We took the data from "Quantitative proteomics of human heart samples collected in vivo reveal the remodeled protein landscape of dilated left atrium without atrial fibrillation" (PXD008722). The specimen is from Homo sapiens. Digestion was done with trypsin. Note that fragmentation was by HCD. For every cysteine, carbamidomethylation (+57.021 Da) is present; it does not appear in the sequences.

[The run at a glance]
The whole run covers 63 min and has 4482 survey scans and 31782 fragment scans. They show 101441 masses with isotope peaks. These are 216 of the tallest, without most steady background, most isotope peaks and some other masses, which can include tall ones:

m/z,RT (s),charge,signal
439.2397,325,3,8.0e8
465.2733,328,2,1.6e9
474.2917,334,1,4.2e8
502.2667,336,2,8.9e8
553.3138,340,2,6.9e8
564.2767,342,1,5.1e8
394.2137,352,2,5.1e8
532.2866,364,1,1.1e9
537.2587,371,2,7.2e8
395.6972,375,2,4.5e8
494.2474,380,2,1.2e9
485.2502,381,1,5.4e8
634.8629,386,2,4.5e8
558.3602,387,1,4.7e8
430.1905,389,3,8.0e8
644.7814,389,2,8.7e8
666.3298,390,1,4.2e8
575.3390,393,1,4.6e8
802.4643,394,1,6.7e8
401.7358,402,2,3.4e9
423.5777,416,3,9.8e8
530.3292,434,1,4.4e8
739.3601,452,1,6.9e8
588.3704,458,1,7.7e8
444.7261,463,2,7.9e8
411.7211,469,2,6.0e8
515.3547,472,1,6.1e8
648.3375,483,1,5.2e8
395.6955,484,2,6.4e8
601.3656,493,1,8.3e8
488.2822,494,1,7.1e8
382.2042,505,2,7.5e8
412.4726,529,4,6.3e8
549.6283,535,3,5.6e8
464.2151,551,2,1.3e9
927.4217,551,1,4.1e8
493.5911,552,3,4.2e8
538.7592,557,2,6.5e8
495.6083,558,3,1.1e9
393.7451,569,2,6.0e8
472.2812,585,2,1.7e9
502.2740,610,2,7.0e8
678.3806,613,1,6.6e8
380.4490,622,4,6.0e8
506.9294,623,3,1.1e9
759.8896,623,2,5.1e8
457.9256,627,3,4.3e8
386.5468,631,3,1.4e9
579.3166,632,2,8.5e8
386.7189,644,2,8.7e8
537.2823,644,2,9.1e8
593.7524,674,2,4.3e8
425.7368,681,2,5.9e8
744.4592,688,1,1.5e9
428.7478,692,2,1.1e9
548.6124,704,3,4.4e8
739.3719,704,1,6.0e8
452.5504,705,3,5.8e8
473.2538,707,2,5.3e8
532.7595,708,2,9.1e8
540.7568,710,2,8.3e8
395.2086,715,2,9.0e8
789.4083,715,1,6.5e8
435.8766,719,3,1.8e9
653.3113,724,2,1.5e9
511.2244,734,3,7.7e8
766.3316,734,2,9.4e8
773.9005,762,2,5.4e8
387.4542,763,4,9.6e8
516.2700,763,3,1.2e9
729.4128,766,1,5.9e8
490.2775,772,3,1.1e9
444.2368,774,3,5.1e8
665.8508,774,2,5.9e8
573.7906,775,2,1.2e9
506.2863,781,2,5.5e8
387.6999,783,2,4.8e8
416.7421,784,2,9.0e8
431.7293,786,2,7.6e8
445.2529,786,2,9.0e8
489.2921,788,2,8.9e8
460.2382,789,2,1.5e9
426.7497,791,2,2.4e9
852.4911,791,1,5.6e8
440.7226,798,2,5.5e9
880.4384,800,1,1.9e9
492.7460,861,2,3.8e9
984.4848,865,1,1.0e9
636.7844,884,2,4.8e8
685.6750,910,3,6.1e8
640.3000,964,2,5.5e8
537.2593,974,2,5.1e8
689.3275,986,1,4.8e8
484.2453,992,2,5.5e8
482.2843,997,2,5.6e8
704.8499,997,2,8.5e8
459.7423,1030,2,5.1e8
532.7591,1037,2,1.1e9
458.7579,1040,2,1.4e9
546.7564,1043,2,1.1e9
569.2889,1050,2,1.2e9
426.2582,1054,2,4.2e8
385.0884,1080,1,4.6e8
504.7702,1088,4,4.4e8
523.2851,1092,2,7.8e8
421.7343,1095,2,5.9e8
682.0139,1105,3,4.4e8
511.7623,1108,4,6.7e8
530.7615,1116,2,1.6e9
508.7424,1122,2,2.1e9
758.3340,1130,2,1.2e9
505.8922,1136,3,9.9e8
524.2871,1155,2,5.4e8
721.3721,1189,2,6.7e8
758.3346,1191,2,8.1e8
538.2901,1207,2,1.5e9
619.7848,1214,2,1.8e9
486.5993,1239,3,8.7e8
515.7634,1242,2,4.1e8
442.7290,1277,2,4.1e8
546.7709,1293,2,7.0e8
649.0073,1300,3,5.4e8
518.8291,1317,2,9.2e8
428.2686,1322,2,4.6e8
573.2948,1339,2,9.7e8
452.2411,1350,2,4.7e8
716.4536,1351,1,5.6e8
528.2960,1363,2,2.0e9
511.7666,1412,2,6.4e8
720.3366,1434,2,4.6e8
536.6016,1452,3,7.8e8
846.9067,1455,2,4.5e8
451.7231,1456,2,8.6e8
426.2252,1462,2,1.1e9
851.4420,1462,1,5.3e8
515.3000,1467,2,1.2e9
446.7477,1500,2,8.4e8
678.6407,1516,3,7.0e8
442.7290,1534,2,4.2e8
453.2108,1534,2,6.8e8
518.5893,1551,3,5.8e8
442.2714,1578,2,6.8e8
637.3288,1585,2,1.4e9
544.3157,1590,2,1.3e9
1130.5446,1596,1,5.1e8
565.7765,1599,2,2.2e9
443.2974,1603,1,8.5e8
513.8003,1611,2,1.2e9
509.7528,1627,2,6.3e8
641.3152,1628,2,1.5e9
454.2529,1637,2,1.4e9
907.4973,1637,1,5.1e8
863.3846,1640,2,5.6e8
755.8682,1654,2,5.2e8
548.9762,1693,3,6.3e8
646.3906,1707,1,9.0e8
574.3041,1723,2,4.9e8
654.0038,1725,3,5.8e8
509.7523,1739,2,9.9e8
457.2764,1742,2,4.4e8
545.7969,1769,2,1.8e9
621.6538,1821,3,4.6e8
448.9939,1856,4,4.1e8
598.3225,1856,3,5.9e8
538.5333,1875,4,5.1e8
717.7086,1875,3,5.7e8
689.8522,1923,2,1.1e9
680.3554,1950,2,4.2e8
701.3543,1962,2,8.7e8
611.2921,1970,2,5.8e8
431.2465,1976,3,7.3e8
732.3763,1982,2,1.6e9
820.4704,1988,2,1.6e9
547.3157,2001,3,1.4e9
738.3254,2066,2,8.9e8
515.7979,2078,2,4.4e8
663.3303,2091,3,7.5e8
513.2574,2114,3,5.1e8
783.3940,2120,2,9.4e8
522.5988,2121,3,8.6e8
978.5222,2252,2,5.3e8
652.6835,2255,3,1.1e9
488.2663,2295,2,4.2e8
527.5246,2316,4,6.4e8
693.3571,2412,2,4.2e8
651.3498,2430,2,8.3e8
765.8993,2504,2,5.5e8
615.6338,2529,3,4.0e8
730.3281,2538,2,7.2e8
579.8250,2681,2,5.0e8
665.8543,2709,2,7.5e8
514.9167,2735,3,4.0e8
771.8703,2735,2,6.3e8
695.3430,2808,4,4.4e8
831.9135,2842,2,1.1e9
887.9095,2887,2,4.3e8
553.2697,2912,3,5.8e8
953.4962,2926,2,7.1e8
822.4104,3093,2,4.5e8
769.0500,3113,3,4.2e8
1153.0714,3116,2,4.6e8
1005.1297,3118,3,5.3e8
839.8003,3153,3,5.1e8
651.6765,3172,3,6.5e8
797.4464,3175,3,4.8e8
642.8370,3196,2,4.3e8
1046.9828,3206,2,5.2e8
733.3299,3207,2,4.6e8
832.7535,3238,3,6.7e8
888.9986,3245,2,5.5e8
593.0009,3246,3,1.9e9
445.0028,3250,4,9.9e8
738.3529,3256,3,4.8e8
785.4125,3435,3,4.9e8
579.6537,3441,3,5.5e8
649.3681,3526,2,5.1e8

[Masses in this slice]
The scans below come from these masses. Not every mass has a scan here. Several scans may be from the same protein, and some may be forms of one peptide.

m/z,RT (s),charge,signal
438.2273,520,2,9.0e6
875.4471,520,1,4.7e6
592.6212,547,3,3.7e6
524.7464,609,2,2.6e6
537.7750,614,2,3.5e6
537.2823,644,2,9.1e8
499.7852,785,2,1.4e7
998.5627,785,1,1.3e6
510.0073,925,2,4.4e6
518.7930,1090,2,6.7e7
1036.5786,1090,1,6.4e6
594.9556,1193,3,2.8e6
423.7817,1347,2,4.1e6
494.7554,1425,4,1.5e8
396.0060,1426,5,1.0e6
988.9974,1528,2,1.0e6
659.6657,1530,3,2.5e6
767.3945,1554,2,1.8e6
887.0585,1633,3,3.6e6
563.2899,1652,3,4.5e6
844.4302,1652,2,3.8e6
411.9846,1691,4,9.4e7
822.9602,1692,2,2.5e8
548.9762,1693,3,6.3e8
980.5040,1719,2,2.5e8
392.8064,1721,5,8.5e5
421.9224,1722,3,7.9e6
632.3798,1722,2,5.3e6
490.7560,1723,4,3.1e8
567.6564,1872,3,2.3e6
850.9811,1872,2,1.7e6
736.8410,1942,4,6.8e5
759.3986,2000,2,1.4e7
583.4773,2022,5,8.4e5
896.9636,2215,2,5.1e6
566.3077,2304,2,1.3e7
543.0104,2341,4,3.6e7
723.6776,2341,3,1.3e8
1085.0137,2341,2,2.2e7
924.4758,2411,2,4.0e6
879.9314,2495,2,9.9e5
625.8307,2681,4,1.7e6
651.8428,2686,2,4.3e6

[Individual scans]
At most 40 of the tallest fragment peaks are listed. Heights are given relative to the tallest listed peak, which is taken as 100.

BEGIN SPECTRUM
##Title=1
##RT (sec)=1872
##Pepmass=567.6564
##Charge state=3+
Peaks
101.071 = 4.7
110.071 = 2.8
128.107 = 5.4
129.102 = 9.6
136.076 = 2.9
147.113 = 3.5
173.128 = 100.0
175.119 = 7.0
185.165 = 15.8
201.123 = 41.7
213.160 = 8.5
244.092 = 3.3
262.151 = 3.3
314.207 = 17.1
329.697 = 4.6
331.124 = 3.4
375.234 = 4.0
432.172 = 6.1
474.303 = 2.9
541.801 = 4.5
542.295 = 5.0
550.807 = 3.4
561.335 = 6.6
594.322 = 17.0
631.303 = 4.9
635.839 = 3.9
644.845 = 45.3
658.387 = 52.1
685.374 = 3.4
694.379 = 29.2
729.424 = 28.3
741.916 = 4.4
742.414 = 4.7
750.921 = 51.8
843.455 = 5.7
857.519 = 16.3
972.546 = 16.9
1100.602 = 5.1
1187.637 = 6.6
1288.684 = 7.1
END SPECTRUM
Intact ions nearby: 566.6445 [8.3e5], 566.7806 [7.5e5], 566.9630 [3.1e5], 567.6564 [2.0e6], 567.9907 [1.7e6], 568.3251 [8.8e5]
Explained peaks:
- a2+, 173.128
- y6+, 658.387
- y14++, 750.921
- y12++, 644.845
- b2+, 201.123
- y13++, 694.379
- b3+, 314.207
- y11++, 594.322
- y8+, 857.519
- internal LV-CO, 185.165
- internal LV, 213.160
- y12+, 1288.684
- y1+, 175.119
- y5+, 561.335
- y11+, 1187.637
- internal TSQD, 432.172
- y10+, 1100.602
- y10-NH3++, 542.295
- imm. Q, 101.071
- y14-NH3++, 742.414
- y6++, 329.697
- y10-H2O++, 541.801
- y14-H2O++, 741.916
- y3+, 375.234
- y12-H2O++, 635.839
- y13-H2O++, 685.374
- internal SQD, 331.124
- y10++, 550.807
- y2+, 262.151
- internal QD, 244.092
- y4+, 474.303
Possible sequences:
1. SILVTSQDKAPSVISR: 99%

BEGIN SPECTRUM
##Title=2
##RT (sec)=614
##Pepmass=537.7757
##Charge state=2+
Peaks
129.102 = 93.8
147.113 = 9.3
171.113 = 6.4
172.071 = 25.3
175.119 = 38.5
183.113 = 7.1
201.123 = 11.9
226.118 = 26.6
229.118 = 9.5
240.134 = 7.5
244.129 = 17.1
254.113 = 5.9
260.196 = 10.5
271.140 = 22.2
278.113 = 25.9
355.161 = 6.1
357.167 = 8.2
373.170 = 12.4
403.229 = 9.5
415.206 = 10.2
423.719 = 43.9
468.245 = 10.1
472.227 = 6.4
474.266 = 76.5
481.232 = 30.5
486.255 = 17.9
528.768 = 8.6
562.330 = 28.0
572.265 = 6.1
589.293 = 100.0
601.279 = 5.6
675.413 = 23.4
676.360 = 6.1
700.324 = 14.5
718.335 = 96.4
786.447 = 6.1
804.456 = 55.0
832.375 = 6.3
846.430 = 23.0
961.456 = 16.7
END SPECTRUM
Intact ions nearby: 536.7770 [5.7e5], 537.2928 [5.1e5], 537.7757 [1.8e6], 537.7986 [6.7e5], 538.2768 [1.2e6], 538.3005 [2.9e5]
Explained peaks:
- y5+, 589.293
- y6+, 718.335
- y4+, 474.266
- y7++, 423.719
- y1+, 175.119
- y8++, 481.232
- y7+, 846.430
- b4+, 486.255
- internal DK, 244.129
- y8+, 961.456
- y6-H2O+, 700.324
- internal DKE, 373.170
- a2+, 201.123
- y7-NH3++, 415.206
- b4-H2O+, 468.245
- b2+, 229.118
- y3+, 403.229
- parent-H2O++, 528.768
- y8-H2O++, 472.227
- y5-NH3+, 572.265
- internal DKE-H2O, 355.161
- b5+, 601.279
Possible sequences:
1. LDKEN(deam)AIDR: 50%
2. LDKEN(deam)ALDR: 50%
The sequence fits with Ile and with Leu.

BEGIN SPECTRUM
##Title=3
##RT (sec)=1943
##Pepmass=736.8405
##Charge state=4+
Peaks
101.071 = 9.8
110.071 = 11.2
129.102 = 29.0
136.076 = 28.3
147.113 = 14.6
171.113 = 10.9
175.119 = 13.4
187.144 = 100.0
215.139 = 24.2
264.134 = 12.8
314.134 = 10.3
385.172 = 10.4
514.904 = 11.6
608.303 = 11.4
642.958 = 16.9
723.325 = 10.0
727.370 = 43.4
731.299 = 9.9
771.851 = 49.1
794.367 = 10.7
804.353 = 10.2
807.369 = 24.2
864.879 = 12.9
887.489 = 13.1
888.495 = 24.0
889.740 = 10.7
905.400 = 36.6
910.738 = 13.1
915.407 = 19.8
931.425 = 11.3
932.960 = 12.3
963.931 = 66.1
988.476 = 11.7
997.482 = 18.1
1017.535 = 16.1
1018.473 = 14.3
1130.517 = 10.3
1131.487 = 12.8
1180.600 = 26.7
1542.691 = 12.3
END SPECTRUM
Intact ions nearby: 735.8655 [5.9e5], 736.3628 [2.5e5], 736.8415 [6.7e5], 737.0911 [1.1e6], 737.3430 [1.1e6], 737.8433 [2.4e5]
Explained peaks:
- a2+, 187.144
- y16++, 963.931
- y12++, 771.851
- b8+, 905.400
- y1-H2O+, 129.102
- y13++, 807.369
- b2+, 215.139
- y15++, 915.407
- y16+++, 642.958
- y1+, 147.113
- y23+++, 910.738
- y14++, 864.879
- y12+, 1542.691
- y12+++, 514.904
- y4+, 608.303
- y7+, 931.425
- imm. H, 110.071
- y6+, 794.367
- internal PTDA, 385.172
- internal PTD, 314.134
- y9+, 1130.517
- y5+, 723.325
- imm. Q, 101.071
Possible sequences:
1. TIDNM(ox)GKEIPTDAPWEAQHADKW(diox)DK: 85%

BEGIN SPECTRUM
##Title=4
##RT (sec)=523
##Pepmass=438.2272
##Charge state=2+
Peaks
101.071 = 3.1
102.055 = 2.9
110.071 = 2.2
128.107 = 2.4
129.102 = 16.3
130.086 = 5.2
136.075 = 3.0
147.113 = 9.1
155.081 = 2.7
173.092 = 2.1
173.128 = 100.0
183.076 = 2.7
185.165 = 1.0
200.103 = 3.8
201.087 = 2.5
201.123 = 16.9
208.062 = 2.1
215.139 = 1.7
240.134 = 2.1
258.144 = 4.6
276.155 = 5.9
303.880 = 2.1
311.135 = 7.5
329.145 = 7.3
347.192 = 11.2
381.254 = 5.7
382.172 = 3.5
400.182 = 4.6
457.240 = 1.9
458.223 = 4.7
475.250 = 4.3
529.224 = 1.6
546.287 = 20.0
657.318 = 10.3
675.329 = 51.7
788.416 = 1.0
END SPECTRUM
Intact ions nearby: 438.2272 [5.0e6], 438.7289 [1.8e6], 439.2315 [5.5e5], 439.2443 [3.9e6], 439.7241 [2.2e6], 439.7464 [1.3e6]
Explained peaks:
- a2+, 173.128
- y6+, 675.329
- y5+, 546.287
- b2+, 201.123
- y1-H2O+, 129.102
- y3+, 347.192
- y6-H2O+, 657.318
- y1+, 147.113
- internal EAQ-H2O, 311.135
- internal EAQ, 329.145
- y2+, 276.155
- y1-NH3+, 130.086
- y4-NH3+, 458.223
- internal EAQA, 400.182
- y2-H2O+, 258.144
- y4+, 475.250
- internal AQ, 200.103
- imm. Q, 101.071
- imm. E, 102.055
- internal EA-H2O, 183.076
- internal EA, 201.087
- internal EA-CO, 173.092
- y4-H2O+, 457.240
- y7+, 788.416
Possible sequences:
1. SLEAQAEK: 99%

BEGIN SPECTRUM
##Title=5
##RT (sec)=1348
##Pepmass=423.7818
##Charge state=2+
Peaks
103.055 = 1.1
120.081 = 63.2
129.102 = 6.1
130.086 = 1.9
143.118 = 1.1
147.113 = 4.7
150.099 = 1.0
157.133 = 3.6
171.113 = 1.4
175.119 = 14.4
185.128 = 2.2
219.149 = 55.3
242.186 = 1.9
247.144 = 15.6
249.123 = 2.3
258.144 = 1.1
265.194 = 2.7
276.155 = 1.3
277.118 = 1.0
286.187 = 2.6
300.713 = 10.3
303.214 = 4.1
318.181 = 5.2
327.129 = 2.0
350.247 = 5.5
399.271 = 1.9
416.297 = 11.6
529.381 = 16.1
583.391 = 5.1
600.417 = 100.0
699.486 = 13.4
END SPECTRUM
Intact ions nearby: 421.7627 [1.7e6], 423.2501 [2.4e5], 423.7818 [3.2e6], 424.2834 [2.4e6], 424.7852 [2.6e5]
Explained peaks:
- y5+, 600.417
- imm. F, 120.081
- a2+, 219.149
- y4+, 529.381
- b2+, 247.144
- y1+, 175.119
- y6+, 699.486
- y3+, 416.297
- y5++, 300.713
- y6++, 350.247
- b3+, 318.181
- y5-NH3+, 583.391
- y2+, 303.214
- internal AL-CO, 157.133
- y4++, 265.194
- y2-NH3+, 286.187
- internal AL, 185.128
- y3-NH3+, 399.271
- internal LK, 242.186
- internal VA, 171.113
- internal VA-CO, 143.118
Possible sequences:
1. FVALLKR: 99%

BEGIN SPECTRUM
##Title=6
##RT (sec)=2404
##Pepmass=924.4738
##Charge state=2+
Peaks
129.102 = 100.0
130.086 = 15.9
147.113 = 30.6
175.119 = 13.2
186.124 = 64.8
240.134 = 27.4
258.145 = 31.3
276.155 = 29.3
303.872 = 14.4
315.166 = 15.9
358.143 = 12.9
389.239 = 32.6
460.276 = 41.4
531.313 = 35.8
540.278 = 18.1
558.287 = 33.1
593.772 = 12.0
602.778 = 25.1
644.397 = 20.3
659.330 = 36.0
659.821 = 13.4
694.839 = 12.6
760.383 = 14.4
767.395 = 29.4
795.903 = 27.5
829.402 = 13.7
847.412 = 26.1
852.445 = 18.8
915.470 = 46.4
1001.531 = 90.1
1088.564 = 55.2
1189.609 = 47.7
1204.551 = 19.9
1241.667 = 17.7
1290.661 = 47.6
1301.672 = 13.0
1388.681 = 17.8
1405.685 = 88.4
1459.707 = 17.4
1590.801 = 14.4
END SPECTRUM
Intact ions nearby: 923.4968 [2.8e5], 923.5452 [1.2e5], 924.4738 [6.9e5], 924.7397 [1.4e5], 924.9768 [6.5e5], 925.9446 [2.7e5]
Explained peaks:
- y1-H2O+, 129.102
- y9+, 1001.531
- y13+, 1405.685
- internal GK, 186.124
- y10+, 1088.564
- y11+, 1189.609
- y12+, 1290.661
- parent-H2O++, 915.470
- y4+, 460.276
- b7+, 659.330
- y5+, 531.313
- b6+, 558.287
- y3+, 389.239
- b3+, 258.145
- y1+, 147.113
- y14++, 767.395
- y2+, 276.155
- y15++, 795.903
- b3-H2O+, 240.134
- b9+, 847.412
- b12++, 602.778
- y6+, 644.397
- b12+, 1204.551
- y16++, 852.445
- b6-H2O+, 540.278
- b14+, 1388.681
- b15+, 1459.707
- b4+, 315.166
- y1-NH3+, 130.086
- y15+, 1590.801
- b8+, 760.383
- b9-H2O+, 829.402
- internal PME, 358.143
- b14++, 694.839
- b12-H2O++, 593.772
Possible sequences:
1. GSLGKDTTSPMELAALEK: 99%

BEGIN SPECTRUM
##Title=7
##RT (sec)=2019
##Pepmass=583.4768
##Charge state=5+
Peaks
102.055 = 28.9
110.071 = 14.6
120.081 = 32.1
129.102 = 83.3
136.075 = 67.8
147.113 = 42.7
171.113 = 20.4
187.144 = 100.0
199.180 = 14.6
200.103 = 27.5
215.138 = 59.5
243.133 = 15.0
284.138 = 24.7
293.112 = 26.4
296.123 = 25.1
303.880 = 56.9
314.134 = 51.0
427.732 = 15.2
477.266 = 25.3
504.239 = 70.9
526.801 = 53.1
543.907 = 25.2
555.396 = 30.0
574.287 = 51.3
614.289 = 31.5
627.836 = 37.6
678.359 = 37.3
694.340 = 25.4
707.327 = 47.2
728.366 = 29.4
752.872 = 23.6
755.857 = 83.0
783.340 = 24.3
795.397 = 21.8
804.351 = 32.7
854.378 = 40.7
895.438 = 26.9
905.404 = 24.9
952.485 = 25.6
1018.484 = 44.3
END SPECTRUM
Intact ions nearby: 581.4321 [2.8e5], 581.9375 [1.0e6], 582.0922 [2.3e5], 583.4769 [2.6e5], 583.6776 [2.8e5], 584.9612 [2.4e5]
Explained peaks:
- a2+, 187.144
- y1-H2O+, 129.102
- y12++, 755.857
- y12+++, 504.239
- b2+, 215.138
- internal PTD, 314.134
- y11++, 707.327
- b9+, 1018.484
- y1+, 147.113
- y10++, 614.289
- imm. E, 102.055
- internal PTD-H2O, 296.123
- b8+, 905.404
- imm. H, 110.071
Possible sequences:
1. TIDNM(ox)GKEIPTDAPWEAQHADKWDK selected as M+1: 90%

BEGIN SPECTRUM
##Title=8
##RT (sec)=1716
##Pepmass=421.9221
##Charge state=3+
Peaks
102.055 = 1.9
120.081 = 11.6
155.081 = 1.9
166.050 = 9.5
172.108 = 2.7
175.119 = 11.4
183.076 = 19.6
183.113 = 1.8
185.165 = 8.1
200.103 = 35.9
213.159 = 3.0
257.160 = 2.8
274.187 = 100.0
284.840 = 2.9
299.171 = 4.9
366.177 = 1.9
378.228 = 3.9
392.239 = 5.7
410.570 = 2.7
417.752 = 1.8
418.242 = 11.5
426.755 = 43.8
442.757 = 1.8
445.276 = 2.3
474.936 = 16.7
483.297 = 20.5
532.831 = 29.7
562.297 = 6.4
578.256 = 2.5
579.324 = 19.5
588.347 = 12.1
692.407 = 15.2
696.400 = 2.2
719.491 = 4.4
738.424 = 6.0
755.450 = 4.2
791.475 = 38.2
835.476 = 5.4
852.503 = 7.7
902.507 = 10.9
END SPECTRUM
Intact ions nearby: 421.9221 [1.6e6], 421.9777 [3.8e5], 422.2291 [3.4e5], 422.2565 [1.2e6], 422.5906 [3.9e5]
Explained peaks:
- y2+, 274.187
- y7++, 426.755
- b2+, 200.103
- y9++, 532.831
- y8++, 483.297
- b2-NH3+, 183.076
- internal PPLRD, 579.324
- b6-H2O+, 588.347
- y7-NH3++, 418.242
- y1+, 175.119
- internal VL-CO, 185.165
- y7+, 852.503
- y6-NH3+, 738.424
- y7-NH3+, 835.476
- b3+, 299.171
- y6+, 755.450
- y6++, 378.228
- internal VL, 213.159
- y2-NH3+, 257.160
- a2+, 172.108
- y7-H2O++, 417.752
Possible sequences:
1. AQVLPPLRDVR: 99%

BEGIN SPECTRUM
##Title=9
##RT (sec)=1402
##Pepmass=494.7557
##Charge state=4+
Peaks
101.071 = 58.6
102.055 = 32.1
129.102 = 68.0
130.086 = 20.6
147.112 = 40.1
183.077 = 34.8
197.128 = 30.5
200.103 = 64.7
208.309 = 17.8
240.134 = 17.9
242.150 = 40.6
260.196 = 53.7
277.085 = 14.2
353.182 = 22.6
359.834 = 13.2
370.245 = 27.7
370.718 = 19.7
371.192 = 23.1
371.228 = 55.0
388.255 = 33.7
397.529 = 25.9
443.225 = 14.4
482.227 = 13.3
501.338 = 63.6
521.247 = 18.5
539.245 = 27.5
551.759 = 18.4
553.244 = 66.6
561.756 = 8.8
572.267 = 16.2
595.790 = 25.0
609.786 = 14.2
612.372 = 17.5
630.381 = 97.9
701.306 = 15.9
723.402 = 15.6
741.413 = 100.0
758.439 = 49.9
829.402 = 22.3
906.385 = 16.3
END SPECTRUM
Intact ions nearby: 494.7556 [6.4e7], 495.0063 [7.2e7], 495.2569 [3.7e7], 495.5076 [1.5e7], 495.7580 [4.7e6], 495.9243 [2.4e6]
Explained peaks:
- y6-NH3+, 741.413
- y5+, 630.381
- y1-H2O+, 129.102
- b9++, 553.244
- b2+, 200.103
- y4+, 501.338
- imm. Q, 101.071
- y3-NH3+, 371.228
- y2+, 260.196
- y6+, 758.439
- internal IQ, 242.150
- y1+, 147.112
- b2-NH3+, 183.077
- y3+, 388.255
- imm. E, 102.055
- y3-H2O+, 370.245
- internal EIQ, 371.192
- internal EIQ-H2O, 353.182
- b7+, 829.402
- y1-NH3+, 130.086
- y6-H2O++, 370.718
- y5-H2O+, 612.372
- b5+, 572.267
- b6+, 701.306
- b4+, 443.225
- b10++, 609.786
- internal M(ox)E, 277.085
Possible sequences:
1. AQKDEEKM(ox)EIQEIQLK: 99%

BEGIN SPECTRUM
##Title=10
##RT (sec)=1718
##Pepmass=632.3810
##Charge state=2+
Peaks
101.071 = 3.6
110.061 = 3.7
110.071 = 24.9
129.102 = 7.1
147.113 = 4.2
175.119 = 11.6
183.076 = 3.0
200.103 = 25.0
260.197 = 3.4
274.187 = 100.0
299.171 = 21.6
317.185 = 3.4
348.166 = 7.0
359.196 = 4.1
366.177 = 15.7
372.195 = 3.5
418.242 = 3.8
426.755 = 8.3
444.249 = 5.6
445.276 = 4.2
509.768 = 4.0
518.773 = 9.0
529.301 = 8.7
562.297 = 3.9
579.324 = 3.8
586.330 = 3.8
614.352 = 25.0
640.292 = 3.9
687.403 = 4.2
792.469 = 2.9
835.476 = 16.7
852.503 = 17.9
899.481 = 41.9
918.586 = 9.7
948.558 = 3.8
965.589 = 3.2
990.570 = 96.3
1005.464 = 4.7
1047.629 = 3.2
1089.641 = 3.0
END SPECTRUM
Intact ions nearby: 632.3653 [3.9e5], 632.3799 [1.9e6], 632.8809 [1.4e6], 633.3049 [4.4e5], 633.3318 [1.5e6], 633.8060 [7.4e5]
Same neutral mass as scan 8, in a different charge state and at about the same time. The peaks in common include scan 8's b2+, b3+, y1+, y2+, y7+ and y7++.
Explained peaks:
- y2+, 274.187
- b9+, 990.570
- b2+, 200.103
- b3+, 299.171
- y7+, 852.503
- y7-NH3+, 835.476
- y1+, 175.119
- y7++, 426.755
- internal PPLRD, 579.324
- y7-NH3++, 418.242
- y8-NH3+, 948.558
- imm. Q, 101.071
- y9-NH3+, 1047.629
- y8+, 965.589
- b10+, 1089.641
- b2-NH3+, 183.076
Possible sequences:
1. AQVLPPLRDVR: 99%

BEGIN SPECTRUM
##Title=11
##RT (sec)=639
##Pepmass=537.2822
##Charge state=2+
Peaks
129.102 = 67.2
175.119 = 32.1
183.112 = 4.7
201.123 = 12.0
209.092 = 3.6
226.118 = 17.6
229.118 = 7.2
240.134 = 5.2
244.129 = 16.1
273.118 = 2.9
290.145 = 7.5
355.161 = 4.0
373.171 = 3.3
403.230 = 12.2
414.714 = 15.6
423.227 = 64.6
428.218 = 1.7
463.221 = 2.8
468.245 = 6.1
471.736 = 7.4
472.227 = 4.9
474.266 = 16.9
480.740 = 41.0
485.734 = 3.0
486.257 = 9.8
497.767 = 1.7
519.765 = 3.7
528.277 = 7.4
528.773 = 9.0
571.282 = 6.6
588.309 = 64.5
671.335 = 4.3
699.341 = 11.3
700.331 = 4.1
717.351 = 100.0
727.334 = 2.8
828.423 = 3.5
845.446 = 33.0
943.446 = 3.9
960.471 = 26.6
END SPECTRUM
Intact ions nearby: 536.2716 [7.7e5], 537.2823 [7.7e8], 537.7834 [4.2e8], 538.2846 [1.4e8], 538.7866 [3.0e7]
Explained peaks:
- y6+, 717.351
- y7++, 423.227
- y5+, 588.309
- y8++, 480.740
- y7+, 845.446
- y1+, 175.119
- y8+, 960.471
- y4+, 474.266
- internal DK, 244.129
- y7-NH3++, 414.714
- y3+, 403.230
- a2+, 201.123
- y6-H2O+, 699.341
- b4+, 486.257
- parent-NH3++, 528.773
- y2+, 290.145
- parent-H2O++, 528.277
- y8-H2O++, 471.736
- b2+, 229.118
- y5-NH3+, 571.282
- b4-H2O+, 468.245
- y8-NH3++, 472.227
- b6+, 671.335
- y6-NH3+, 700.331
- internal DKE-H2O, 355.161
- y8-NH3+, 943.446
- y7-NH3+, 828.423
- internal DKE, 373.171
- y2-NH3+, 273.118
Possible sequences:
1. LDKENAIDR: 50%
2. LDKENALDR: 50%
The sequence fits with Ile and with Leu.

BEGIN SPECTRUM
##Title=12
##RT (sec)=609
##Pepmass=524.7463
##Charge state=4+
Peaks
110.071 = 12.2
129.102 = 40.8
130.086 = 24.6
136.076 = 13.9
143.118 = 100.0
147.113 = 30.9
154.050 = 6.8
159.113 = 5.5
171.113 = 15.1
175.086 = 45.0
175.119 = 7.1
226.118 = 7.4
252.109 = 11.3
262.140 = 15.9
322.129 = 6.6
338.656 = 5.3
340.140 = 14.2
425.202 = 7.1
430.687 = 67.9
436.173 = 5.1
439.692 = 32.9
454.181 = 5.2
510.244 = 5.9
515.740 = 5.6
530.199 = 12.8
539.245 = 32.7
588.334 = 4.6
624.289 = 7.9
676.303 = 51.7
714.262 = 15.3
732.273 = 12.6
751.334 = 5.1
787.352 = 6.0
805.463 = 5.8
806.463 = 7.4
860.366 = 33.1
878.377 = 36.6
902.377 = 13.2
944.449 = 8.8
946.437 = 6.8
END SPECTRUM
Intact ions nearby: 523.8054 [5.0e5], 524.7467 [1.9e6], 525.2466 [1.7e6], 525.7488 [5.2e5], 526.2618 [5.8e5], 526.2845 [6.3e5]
Explained peaks: nothing assigned
Possible sequences: none found

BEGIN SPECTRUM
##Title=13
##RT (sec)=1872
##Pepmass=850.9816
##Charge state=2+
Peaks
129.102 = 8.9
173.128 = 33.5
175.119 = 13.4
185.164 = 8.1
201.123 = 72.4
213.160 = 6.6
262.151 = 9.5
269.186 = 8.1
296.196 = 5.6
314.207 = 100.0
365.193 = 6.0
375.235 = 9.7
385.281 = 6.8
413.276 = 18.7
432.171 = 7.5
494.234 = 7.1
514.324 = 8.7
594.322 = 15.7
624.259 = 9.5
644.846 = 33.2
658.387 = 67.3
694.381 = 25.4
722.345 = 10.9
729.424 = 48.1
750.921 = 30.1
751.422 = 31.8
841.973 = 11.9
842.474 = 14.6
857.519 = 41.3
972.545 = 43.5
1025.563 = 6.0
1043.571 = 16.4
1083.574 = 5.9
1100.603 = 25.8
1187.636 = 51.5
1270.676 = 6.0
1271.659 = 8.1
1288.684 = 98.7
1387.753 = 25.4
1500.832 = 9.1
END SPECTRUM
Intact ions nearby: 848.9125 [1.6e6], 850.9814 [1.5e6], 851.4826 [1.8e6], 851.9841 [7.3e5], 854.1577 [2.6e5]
Same neutral mass as scan 1, at another charge and at about the same time. Shared peaks include scan 1's y8+, y10+, y11+, y11++, y12+, y12++, y13++ and y14++.
Explained peaks:
- b3+, 314.207
- y12+, 1288.684
- b2+, 201.123
- y6+, 658.387
- y11+, 1187.636
- y8+, 857.519
- a2+, 173.128
- y12++, 644.846
- y14++ isotope, 751.422
- y14++, 750.921
- y10+, 1100.603
- y13++, 694.381
- y13+, 1387.753
- b4+, 413.276
- b10+, 1043.571
- y11++, 594.322
- parent-NH3++, 842.474
- y1+, 175.119
- parent-H2O++, 841.973
- y3+, 375.235
- y2+, 262.151
- y14+, 1500.832
- b5+, 514.324
- internal LV-CO, 185.164
- y12-NH3+, 1271.659
- internal TSQD, 432.171
- a4+, 385.281
- internal LV, 213.160
- y12-H2O+, 1270.676
- b10-H2O+, 1025.563
- y10-NH3+, 1083.574
- b3-H2O+, 296.196
Possible sequences:
1. SILVTSQDKAPSVISR: 99%

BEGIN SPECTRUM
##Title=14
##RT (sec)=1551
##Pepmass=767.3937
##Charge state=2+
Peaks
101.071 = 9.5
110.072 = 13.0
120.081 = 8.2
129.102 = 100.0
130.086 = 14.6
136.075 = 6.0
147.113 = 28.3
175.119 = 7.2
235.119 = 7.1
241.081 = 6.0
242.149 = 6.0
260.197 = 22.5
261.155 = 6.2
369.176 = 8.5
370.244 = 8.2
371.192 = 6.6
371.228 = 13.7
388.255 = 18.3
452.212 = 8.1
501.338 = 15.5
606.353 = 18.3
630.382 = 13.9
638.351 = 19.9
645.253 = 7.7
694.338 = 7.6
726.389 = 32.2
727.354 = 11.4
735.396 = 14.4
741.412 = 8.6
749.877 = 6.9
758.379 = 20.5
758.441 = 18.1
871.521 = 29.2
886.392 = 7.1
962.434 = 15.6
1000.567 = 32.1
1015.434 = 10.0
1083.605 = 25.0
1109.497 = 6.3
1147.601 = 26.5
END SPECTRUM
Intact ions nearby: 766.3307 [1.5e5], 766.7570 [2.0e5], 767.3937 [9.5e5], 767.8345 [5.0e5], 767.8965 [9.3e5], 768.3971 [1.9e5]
Explained peaks:
- y1-H2O+, 129.102
- y8+, 1000.567
- y7+, 871.521
- y1+, 147.113
- y9+, 1147.601
- y9-CH4SO+, 1083.605
- y2+, 260.197
- y10++, 638.351
- y3+, 388.255
- y10-CH4SO++, 606.353
- y6+, 758.441
- y4+, 501.338
- y1-NH3+, 130.086
- parent-CH4SO++, 735.396
- y5+, 630.382
- y3-NH3+, 371.228
- b8-H2O+, 1015.434
- imm. Q, 101.071
- y6-NH3+, 741.412
- b3-H2O+, 369.176
- y3-H2O+, 370.244
- b5-H2O+, 645.253
- b11++, 694.338
- b7-H2O+, 886.392
- internal ELQ, 371.192
- b2-H2O+, 241.081
- internal LQ, 242.149
Possible sequences:
1. EEKM(ox)ELQEIQLK: 50%
2. EEKM(ox)EIQEIQLK: 50%
The sequence fits with Ile and with Leu.

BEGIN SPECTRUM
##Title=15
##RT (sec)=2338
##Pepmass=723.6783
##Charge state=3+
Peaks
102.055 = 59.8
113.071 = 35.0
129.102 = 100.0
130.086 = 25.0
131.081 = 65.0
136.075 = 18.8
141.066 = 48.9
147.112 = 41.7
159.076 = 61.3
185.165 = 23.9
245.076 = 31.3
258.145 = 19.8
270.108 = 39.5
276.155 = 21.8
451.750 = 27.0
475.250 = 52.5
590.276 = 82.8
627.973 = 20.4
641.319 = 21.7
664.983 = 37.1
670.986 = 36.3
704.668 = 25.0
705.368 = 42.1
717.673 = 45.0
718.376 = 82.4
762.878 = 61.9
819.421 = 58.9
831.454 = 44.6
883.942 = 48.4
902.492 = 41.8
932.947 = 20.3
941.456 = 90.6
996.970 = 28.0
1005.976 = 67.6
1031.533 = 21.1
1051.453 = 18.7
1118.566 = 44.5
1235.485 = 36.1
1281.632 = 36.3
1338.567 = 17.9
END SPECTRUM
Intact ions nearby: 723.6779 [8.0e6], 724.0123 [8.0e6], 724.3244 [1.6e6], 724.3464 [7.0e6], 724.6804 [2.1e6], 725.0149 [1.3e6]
Explained peaks:
- y1-H2O+, 129.102
- y16++, 941.456
- y5+, 590.276
- y6+, 718.376
- y17++, 1005.976
- a2+, 131.081
- y13++, 762.878
- b2+, 159.076
- imm. E, 102.055
- y14++, 819.421
- y4+, 475.250
- b2-H2O+, 141.066
- y15++, 883.942
- parent-H2O+++, 717.673
- y7+, 831.454
- y10+, 1118.566
- y12++, 705.368
- y8+, 902.492
- y1+, 147.112
- b3-H2O+, 270.108
- y17+++, 670.986
- y11+, 1281.632
- internal ED, 245.076
- y17-H2O++, 996.970
- y8++, 451.750
- y1-NH3+, 130.086
- y18+++, 704.668
- y2+, 276.155
- y11++, 641.319
- y9+, 1031.533
- y16+++, 627.973
- y16-NH3++, 932.947
- y2-H2O+, 258.145
- imm. Y, 136.075
- b9+, 1051.453
- b12+, 1338.567
Possible sequences:
1. GTEDELDKYSEALKDAQEK: 99%

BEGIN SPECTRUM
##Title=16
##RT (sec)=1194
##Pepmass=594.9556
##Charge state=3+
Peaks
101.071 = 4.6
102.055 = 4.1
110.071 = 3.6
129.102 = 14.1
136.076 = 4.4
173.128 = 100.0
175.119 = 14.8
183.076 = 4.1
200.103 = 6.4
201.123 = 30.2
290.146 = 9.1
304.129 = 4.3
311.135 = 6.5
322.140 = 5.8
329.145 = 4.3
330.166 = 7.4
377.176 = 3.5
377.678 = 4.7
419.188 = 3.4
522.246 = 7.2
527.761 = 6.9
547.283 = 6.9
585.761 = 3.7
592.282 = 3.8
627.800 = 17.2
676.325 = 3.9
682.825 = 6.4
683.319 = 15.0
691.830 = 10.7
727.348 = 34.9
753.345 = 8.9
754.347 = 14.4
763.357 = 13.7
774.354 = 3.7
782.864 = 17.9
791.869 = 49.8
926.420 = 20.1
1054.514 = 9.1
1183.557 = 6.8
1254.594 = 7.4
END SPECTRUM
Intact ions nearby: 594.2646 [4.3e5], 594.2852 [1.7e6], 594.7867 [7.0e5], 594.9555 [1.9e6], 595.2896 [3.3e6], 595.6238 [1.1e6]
Against scan 4, this peptide measures about 907.41 Da heavier. The peaks in common include that scan's b2+. Shifted by that mass: scan 4's y1+ to 1054.514 (y8+ here), y2+ to 1183.557 (y9+ here), y3+ to 1254.594 (y10+ here).
Explained peaks:
- a2+, 173.128
- y13++, 791.869
- y12++, 727.348
- b2+, 201.123
- y7+, 926.420
- y13-H2O++, 782.864
- y10++, 627.800
- y11-NH3++, 683.319
- y1+, 175.119
- y6+, 763.357
- y11++, 691.830
- y8+, 1054.514
- y2+, 290.146
- y10+, 1254.594
- b3+, 330.166
- y8++, 527.761
- y4+, 547.283
- y9+, 1183.557
- internal EAQ-H2O, 311.135
- internal AQ, 200.103
- imm. Q, 101.071
- imm. Y, 136.076
- internal EAQ, 329.145
- imm. E, 102.055
- y5+, 676.325
- y9++, 592.282
- y3+, 419.188
Possible sequences:
1. SLEAQAEKYSQ(deam)KEDR: 99%

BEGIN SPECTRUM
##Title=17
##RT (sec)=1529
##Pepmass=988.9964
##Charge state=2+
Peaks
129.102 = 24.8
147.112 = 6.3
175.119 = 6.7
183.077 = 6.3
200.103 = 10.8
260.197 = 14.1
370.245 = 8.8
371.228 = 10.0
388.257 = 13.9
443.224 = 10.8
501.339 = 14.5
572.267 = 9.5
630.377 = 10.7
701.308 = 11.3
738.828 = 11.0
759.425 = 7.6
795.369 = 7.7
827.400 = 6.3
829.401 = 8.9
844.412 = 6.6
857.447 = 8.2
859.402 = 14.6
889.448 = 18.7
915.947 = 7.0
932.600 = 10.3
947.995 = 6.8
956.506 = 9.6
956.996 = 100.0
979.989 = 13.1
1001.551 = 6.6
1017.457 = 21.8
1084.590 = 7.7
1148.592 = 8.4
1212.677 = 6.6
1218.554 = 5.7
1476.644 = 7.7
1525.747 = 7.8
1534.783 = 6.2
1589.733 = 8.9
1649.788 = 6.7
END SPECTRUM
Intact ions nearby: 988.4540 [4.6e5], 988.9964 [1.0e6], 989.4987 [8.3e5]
Relative to scan 9, this peptide measures about 0.98 Da heavier. The peaks in common include that scan's b5+, b6+, b7+, y1+, y2+, y3+, y4+ and y5+. Shifted by that mass: scan 9's y6+ to 759.425.
Explained peaks:
- parent-CH4SO++, 956.996
- y1-H2O+, 129.102
- y14++, 889.448
- b14++, 859.402
- y4+, 501.339
- y2+, 260.197
- y3+, 388.257
- parent-H2O++, 979.989
- b6+, 701.308
- b12++, 738.828
- b4+, 443.224
- b2+, 200.103
- y5+, 630.377
- y3-NH3+, 371.228
- b5+, 572.267
- b13+, 1589.733
- b7+, 829.401
- y3-H2O+, 370.245
- y9+, 1148.592
- y14-CH4SO++, 857.447
- b13-CH4SO+, 1525.747
- y9-CH4SO+, 1084.590
- b12+, 1476.644
- b13++, 795.369
- y6+, 759.425
- b15++, 915.947
- y13+, 1649.788
- y8+, 1001.551
- y10-CH4SO+, 1212.677
- y1+, 147.112
- b2-NH3+, 183.077
- y12+, 1534.783
- b10+, 1218.554
Possible sequences:
1. AQKDEEKM(ox)EIQ(deam)EIQLK: 99%

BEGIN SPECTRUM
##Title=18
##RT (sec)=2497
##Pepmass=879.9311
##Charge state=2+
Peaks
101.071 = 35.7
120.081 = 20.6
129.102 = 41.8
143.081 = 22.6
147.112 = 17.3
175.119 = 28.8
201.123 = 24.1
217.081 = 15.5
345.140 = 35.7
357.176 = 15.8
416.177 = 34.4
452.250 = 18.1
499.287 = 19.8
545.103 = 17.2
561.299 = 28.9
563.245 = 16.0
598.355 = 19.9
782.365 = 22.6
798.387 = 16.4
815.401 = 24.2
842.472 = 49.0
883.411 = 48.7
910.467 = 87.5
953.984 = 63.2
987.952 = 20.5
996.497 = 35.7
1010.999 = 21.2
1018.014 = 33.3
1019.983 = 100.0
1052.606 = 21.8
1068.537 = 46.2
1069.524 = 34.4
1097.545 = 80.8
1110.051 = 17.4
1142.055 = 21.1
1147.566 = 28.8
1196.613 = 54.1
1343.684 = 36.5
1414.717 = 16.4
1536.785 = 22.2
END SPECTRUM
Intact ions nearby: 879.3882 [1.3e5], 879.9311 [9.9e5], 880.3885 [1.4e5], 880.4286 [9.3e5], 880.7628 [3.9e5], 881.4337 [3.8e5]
Explained peaks:
- y10+, 1097.545
- y11+, 1196.613
- y8+, 883.411
- y1-H2O+, 129.102
- y12+, 1343.684
- imm. Q, 101.071
- b3+, 345.140
- y9+, 996.497
- b4+, 416.177
- y2-NH3+, 201.123
- y7+, 782.365
- imm. F, 120.081
- y4+, 452.250
- y1+, 147.112
- y13+, 1414.717
- b5+, 563.245
- b2+, 217.081
Possible sequences:
1. TDQAFVTLTTNDAYAK: 99%

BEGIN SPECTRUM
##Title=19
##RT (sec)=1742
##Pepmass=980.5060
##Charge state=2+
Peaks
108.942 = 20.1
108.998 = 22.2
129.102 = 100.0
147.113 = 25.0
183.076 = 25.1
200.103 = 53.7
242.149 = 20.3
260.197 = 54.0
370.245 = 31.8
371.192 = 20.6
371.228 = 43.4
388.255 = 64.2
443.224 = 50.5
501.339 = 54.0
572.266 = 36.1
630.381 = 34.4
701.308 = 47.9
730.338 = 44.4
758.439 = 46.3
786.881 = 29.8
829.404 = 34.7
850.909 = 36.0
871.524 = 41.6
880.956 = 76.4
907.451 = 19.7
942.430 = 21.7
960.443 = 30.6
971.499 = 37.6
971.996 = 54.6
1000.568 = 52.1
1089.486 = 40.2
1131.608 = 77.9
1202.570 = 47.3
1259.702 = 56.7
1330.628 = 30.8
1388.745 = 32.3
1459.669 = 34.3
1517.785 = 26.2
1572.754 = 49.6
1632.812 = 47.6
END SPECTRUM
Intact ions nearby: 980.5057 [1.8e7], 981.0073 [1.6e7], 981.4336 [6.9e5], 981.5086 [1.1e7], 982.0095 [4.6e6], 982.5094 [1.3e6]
Relative to scan 9, the neutral mass is about 16.00 Da lighter. The peaks in common include scan 9's b6+, b7+, y1+, y2+, y3+, y4+, y5+ and y6+.
Explained peaks:
- y1-H2O+, 129.102
- y9+, 1131.608
- y14++, 880.956
- y3+, 388.255
- y10+, 1259.702
- parent-NH3++, 971.996
- y2+, 260.197
- y4+, 501.339
- b2+, 200.103
- y8+, 1000.568
- b4+, 443.224
- b13+, 1572.754
- b6+, 701.308
- y13+, 1632.812
- b10+, 1202.570
- y6+, 758.439
- b12++, 730.338
- y3-NH3+, 371.228
- y7+, 871.524
- b9+, 1089.486
- parent-H2O++, 971.499
- b5+, 572.266
- b14++, 850.909
- b7+, 829.404
- y5+, 630.381
- b12+, 1459.669
- y11+, 1388.745
- y3-H2O+, 370.245
- b11+, 1330.628
- b8+, 960.443
- b13++, 786.881
- y12+, 1517.785
- b2-NH3+, 183.076
- y1+, 147.113
- b8-H2O+, 942.430
- internal EIQ, 371.192
- internal IQ, 242.149
- b15++, 907.451
Possible sequences:
1. AQKDEEKMEIQEIQLK: 99%

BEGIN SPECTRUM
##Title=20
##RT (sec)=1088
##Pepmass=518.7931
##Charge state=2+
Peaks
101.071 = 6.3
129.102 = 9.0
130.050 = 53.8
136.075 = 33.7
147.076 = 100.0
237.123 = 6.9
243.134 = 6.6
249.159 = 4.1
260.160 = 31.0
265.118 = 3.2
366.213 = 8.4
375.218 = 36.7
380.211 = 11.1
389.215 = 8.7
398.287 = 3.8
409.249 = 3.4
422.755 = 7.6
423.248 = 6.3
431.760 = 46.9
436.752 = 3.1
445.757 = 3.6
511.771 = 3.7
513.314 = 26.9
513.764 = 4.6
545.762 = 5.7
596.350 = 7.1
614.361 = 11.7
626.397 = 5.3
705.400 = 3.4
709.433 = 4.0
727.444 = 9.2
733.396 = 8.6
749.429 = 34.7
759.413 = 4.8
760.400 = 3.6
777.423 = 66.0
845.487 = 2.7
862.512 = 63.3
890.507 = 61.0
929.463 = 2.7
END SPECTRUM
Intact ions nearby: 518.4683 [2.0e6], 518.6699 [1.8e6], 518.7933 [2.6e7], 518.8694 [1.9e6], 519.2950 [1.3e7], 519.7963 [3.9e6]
Explained peaks:
- y1+, 147.076
- b6+, 777.423
- a7+, 862.512
- b7+, 890.507
- y1-NH3+, 130.050
- a6+, 749.429
- imm. Y, 136.075
- y2+, 260.160
- b4+, 513.314
- b5+, 614.361
- b6-H2O++, 380.211
- b6++, 389.215
- b5-H2O+, 596.350
- internal TY-CO, 237.123
- y2-NH3+, 243.134
- imm. Q, 101.071
- b6-H2O+, 759.413
- b3+, 398.287
- b6-NH3+, 760.400
- b7++, 445.757
- internal TY, 265.118
- b7-H2O++, 436.752
Possible sequences:
1. RKLDTYLQ: 99%

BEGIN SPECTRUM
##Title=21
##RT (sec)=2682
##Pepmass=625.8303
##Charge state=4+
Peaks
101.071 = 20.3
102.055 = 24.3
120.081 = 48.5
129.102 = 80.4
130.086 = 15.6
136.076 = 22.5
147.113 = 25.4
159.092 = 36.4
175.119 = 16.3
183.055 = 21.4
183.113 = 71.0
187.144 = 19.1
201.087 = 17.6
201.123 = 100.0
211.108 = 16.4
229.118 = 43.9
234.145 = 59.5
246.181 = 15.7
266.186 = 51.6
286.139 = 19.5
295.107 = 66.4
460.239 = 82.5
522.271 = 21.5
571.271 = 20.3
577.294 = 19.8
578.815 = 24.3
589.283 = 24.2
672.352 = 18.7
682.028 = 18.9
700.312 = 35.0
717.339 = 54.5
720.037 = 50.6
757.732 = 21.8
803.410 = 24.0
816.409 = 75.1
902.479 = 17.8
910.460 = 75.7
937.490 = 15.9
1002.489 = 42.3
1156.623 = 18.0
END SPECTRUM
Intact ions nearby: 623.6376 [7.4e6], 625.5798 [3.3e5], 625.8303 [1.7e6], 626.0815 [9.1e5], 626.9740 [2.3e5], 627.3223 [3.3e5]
Explained peaks:
- a2+, 201.123
- y4+, 460.239
- y1-H2O+, 129.102
- y7+, 816.409
- y2+, 234.145
- y6+, 717.339
- y19+++, 720.037
- b2+, 229.118
- y8+, 1002.489
- imm. W, 159.092
- y6-NH3+, 700.312
- y1+, 147.113
- a1+, 102.055
- y5+, 589.283
- y20+++, 757.732
- imm. Q, 101.071
- y5-H2O+, 571.271
- y5-H2O++, 286.139
- b2-H2O+, 211.108
- y1-NH3+, 130.086
Possible sequences:
1. EVLN(deam)GLGKVTEKDIWVQEPESK selected as M+1: 90%

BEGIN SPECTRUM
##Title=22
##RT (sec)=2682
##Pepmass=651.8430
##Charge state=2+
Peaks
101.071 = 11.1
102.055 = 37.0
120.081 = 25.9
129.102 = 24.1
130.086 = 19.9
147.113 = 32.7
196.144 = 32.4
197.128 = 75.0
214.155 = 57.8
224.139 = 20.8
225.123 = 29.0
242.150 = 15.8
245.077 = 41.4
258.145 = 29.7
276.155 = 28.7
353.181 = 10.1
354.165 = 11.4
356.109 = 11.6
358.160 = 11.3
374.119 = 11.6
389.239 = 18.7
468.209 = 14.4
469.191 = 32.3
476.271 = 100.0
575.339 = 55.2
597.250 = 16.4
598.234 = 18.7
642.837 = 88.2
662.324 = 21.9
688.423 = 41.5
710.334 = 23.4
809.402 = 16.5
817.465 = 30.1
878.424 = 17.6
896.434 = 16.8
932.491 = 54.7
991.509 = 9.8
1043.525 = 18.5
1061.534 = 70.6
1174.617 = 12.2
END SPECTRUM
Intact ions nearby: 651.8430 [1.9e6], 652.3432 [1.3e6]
Explained peaks:
- y4+, 476.271
- parent-H2O++, 642.837
- y9+, 1061.534
- a2+, 214.155
- y5+, 575.339
- y8+, 932.491
- y6+, 688.423
- internal ED, 245.077
- imm. E, 102.055
- y1+, 147.113
- b4-NH3+, 469.191
- y7+, 817.465
- y2-H2O+, 258.145
- b2-NH3+, 225.123
- y2+, 276.155
- y1-H2O+, 129.102
- b6-H2O+, 710.334
- b2-H2O+, 224.139
- y1-NH3+, 130.086
- y3+, 389.239
- b5-NH3+, 598.234
- y9-H2O+, 1043.525
- b8-H2O+, 896.434
- b7-H2O+, 809.402
- b5-H2O+, 597.250
- b2+, 242.150
- b4-H2O+, 468.209
- y10+, 1174.617
- internal EDE-H2O, 356.109
- internal EDE, 374.119
- b3-NH3+, 354.165
- internal LED, 358.160
- a1+, 101.071
- b3-H2O+, 353.181
Possible sequences:
1. QLEDELVSLQ(deam)K: 99%

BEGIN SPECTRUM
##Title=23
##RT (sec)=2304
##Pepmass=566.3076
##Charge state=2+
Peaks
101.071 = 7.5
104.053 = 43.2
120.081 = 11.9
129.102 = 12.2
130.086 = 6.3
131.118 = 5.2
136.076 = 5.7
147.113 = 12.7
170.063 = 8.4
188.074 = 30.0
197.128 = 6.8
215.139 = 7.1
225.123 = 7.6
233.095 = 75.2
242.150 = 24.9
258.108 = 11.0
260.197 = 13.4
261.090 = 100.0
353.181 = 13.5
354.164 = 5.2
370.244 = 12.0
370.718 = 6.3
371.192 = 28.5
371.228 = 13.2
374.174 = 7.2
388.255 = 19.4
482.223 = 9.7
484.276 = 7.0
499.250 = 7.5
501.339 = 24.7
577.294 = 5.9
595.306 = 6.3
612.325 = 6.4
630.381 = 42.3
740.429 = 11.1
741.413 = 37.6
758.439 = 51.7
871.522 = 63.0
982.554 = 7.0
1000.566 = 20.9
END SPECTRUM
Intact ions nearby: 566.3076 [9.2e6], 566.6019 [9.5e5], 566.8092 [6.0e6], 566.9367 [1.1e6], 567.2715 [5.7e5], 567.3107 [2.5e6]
Explained peaks:
- b2+, 261.090
- a2+, 233.095
- y7+, 871.522
- y6+, 758.439
- imm. M, 104.053
- y5+, 630.381
- y6-NH3+, 741.413
- internal ELQ, 371.192
- internal LQ, 242.150
- y4+, 501.339
- y8+, 1000.566
- y3+, 388.255
- internal ELQ-H2O, 353.181
- y2+, 260.197
- y3-NH3+, 371.228
- y1+, 147.113
- y1-H2O+, 129.102
- y3-H2O+, 370.244
- y6-H2O+, 740.429
- internal QE, 258.108
- imm. Q, 101.071
- internal QEIQ, 499.250
- b3+, 374.174
- y8-H2O+, 982.554
- internal LQEI, 484.276
- y1-NH3+, 130.086
- y6-H2O++, 370.718
Possible sequences:
1. MELQEIQLK: 50%
2. MEIQEIQLK: 50%
The sequence fits with Ile and with Leu.

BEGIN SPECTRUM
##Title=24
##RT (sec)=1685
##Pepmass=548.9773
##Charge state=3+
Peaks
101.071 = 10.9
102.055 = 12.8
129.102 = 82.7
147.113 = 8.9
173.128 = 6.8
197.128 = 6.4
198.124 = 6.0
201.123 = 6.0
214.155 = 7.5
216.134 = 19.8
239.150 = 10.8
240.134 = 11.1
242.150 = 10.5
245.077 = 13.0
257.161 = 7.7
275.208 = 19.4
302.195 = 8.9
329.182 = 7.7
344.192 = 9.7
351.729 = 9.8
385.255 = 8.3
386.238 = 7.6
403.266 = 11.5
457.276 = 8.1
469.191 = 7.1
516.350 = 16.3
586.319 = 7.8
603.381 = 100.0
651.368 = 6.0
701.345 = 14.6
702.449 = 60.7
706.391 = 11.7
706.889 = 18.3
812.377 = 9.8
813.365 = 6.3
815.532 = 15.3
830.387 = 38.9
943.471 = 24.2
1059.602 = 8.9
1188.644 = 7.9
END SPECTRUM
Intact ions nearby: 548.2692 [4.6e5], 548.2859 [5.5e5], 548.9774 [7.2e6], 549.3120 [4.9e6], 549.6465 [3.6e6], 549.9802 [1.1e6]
Explained peaks:
- y5+, 603.381
- y1-H2O+, 129.102
- y6+, 702.449
- b7+, 830.387
- b8+, 943.471
- b2+, 216.134
- y2+, 275.208
- y12-NH3++, 706.889
- y4+, 516.350
- y7+, 815.532
- b6+, 701.345
- internal ED, 245.077
- imm. E, 102.055
- y12-H2O++, 706.391
- y3+, 403.266
- imm. Q, 101.071
- internal QL, 242.150
- b7-H2O+, 812.377
- y6++, 351.729
- b3+, 344.192
- y5++, 302.195
- y9+, 1059.602
- y1+, 147.113
- y3-H2O+, 385.255
- b4+, 457.276
- y10+, 1188.644
- b5+, 586.319
- internal SLQ, 329.182
- internal KQ, 257.161
- y3-NH3+, 386.238
- internal QL-CO, 214.155
- internal SL-CO, 173.128
- b7-NH3+, 813.365
- internal SL, 201.123
- b2-H2O+, 198.124
- y11++, 651.368
Possible sequences:
1. SKQLEDELVSLQKK: 99%

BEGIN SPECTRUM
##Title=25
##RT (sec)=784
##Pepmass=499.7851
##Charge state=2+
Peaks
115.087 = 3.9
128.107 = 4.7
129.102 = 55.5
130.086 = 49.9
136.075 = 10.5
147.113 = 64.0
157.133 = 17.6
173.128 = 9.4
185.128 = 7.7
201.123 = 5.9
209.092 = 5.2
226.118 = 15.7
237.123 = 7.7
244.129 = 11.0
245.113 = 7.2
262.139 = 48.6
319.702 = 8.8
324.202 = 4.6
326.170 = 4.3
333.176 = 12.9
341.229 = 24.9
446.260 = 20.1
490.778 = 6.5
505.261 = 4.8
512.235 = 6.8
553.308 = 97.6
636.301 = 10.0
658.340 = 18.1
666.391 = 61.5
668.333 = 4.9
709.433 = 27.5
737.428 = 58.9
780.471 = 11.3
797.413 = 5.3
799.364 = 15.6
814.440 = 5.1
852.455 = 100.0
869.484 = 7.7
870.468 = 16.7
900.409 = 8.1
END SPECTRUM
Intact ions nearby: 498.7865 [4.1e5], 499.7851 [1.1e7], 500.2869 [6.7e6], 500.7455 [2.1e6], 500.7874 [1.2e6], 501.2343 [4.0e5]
Explained peaks:
- b8+, 852.455
- b5+, 553.308
- y1+, 147.113
- b6+, 666.391
- b7+, 737.428
- y1-H2O+, 129.102
- y1-NH3+, 130.086
- y2+, 262.139
- a7+, 709.433
- b3+, 341.229
- y4+, 446.260
- y6+, 658.340
- a2+, 157.133
- y3+, 333.176
- y2-H2O+, 244.129
- b2+, 185.128
- y2-NH3+, 245.113
- internal PDLAD, 512.235
- parent-H2O++, 490.778
- y7-NH3+, 797.413
- y7+, 814.440
- b3-NH3+, 324.202
- internal PDL, 326.170
Possible sequences:
1. ALRPDLADK: 99%

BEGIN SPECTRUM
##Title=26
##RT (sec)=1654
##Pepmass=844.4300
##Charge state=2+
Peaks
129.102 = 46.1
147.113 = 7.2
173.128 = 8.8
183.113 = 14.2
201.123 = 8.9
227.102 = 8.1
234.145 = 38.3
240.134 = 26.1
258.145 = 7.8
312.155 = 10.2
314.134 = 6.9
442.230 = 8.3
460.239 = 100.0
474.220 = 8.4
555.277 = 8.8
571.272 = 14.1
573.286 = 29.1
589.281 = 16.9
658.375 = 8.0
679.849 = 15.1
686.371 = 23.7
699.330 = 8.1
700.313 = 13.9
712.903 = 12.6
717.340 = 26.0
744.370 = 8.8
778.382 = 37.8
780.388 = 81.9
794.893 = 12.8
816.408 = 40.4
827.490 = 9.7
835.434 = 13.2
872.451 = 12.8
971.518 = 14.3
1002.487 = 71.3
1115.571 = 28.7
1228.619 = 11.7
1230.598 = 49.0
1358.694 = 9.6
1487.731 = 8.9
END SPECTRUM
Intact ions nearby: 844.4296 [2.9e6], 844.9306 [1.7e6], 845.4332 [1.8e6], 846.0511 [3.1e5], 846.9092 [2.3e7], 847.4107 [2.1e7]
Explained peaks:
- y4+, 460.239
- y8+, 1002.487
- y10+, 1230.598
- y1-H2O+, 129.102
- y7+, 816.408
- y2+, 234.145
- b5+, 573.286
- y9+, 1115.571
- internal EK-H2O, 240.134
- y6+, 717.340
- b6+, 686.371
- y5+, 589.281
- y11++, 679.849
- b8+, 971.518
- b2-H2O+, 183.113
- y5-H2O+, 571.272
- y6-NH3+, 700.313
- y13++, 794.893
- b7+, 872.451
- b10+, 1228.619
- b3-H2O+, 312.155
- y11+, 1358.694
- y12+, 1487.731
- b2+, 201.123
- a2+, 173.128
- y12++, 744.370
- b5-H2O+, 555.277
- internal TEKD, 474.220
- y4-H2O+, 442.230
- internal EP, 227.102
- y6-H2O+, 699.330
- a6+, 658.375
- internal EK, 258.145
- y1+, 147.113
- internal PES, 314.134
Possible sequences:
1. VTEKDIWVQEPESK: 99%

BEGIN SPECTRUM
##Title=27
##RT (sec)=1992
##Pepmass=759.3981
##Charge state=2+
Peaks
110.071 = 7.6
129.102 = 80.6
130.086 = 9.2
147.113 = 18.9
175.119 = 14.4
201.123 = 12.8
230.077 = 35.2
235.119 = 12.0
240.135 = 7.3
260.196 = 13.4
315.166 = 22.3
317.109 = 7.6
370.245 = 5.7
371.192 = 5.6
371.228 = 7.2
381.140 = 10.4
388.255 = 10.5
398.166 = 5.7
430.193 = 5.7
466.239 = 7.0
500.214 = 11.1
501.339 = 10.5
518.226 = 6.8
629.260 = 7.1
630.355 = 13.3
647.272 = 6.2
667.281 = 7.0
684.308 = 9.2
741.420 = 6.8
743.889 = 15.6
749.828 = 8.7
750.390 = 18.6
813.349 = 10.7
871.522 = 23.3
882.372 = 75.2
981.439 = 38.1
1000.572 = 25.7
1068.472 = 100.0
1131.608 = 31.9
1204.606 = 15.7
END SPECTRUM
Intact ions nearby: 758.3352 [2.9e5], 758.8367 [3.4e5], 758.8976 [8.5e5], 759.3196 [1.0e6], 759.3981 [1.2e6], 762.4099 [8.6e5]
Explained peaks:
- y1-H2O+, 129.102
- y9+, 1131.608
- y8+, 1000.572
- y7+, 871.522
- y1+, 147.113
- parent-H2O++, 750.390
- y2+, 260.196
- y10++, 630.355
- b4-H2O+, 500.214
- y3+, 388.255
- y4+, 501.339
- y1-NH3+, 130.086
- y3-NH3+, 371.228
- b5-H2O+, 629.260
- b4+, 518.226
- y6-NH3+, 741.420
- b5+, 647.272
- y3-H2O+, 370.245
- internal ELQ, 371.192
Possible sequences:
1. EEKMELQEIQLK: 50%
2. EEKMEIQEIQLK: 50%
The sequence fits with Ile and with Leu.

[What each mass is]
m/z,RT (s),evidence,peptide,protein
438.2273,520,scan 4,SLEAQAEK,TPM1 (or a close relative)
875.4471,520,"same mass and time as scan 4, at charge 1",SLEAQAEK,TPM1 (or a close relative)
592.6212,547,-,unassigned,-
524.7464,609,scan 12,unassigned,-
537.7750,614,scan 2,LDKEN(deam)AIDR (I or L uncertain),TPM1 (or a close relative)
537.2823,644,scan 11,LDKENAIDR (I or L uncertain),TPM1 (or a close relative)
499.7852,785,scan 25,ALRPDLADK,NT5C
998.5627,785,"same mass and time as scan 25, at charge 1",ALRPDLADK,NT5C
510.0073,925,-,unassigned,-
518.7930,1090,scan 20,RKLDTYLQ,GYG1
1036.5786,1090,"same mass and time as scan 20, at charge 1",RKLDTYLQ,GYG1
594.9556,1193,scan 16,SLEAQAEKYSQ(deam)KEDR,TPM1
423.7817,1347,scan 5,FVALLKR,PACS1
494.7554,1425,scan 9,AQKDEEKM(ox)EIQEIQLK,TPM1
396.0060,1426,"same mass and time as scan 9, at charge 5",AQKDEEKM(ox)EIQEIQLK,TPM1
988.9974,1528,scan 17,AQKDEEKM(ox)EIQ(deam)EIQLK,TPM1
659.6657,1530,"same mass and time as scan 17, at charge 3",AQKDEEKM(ox)EIQ(deam)EIQLK,TPM1
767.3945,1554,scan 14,EEKM(ox)ELQEIQLK (I or L uncertain),TPM1 (or a close relative)
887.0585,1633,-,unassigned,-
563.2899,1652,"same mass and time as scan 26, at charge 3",VTEKDIWVQEPESK,MAOA
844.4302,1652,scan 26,VTEKDIWVQEPESK,MAOA
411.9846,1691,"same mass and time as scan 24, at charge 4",SKQLEDELVSLQKK,TPM1
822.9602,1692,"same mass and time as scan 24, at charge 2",SKQLEDELVSLQKK,TPM1
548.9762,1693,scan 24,SKQLEDELVSLQKK,TPM1
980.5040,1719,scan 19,AQKDEEKMEIQEIQLK,TPM1
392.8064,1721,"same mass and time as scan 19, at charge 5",AQKDEEKMEIQEIQLK,TPM1
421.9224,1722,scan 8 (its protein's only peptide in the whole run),AQVLPPLRDVR,RIC8A (rests on one peptide)
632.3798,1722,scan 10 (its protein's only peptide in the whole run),AQVLPPLRDVR,RIC8A (rests on one peptide)
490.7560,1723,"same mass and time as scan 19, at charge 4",AQKDEEKMEIQEIQLK,TPM1
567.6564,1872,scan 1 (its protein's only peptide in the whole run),SILVTSQDKAPSVISR,RGL2 (rests on one peptide)
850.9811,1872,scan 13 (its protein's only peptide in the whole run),SILVTSQDKAPSVISR,RGL2 (rests on one peptide)
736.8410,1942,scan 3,TIDNM(ox)GKEIPTDAPWEAQHADKW(diox)DK,MAOA
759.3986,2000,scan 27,EEKMELQEIQLK (I or L uncertain),TPM1 (or a close relative)
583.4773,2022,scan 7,TIDNM(ox)GKEIPTDAPWEAQHADKWDK selected as M+1,MAOA
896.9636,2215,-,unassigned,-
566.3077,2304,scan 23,MELQEIQLK (I or L uncertain),TPM1 (or a close relative)
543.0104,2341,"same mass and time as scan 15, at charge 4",GTEDELDKYSEALKDAQEK,TPM1 (or a close relative)
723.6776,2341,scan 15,GTEDELDKYSEALKDAQEK,TPM1 (or a close relative)
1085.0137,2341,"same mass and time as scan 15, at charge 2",GTEDELDKYSEALKDAQEK,TPM1 (or a close relative)
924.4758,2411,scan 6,GSLGKDTTSPMELAALEK,PACS1
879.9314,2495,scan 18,TDQAFVTLTTNDAYAK,GYG1
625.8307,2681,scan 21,EVLN(deam)GLGKVTEKDIWVQEPESK selected as M+1,MAOA
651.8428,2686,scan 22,QLEDELVSLQ(deam)K,TPM1

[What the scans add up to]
- Scans 2, 4, 9, 11, 14, 15, 16, 17, 19, 22, 23, 24 and 27: 9 peptides of Tropomyosin alpha-1 chain (TPM1, P09493). These scans cover residues 13-21, 36-49, 52-70, 134-149 and 206-220 of its 284 residues. 5 of the peptides could also come from a close relative.
- Scans 3, 7, 21 and 26: 3 peptides of Amine oxidase [flavin-containing] A (MAOA, P21397). These scans cover residues 130-154 and 458-479 of its 527 residues.
- Scans 5 and 6: 2 peptides of Phosphofurin acidic cluster sorting protein 1 (PACS1, Q6VY07). These scans cover residues 334-340 and 422-439 of its 963 residues.
- Scans 18 and 20: 2 peptides of Glycogenin-1 (GYG1, P46976). These scans cover residues 2-17 and 343-350 of its 350 residues.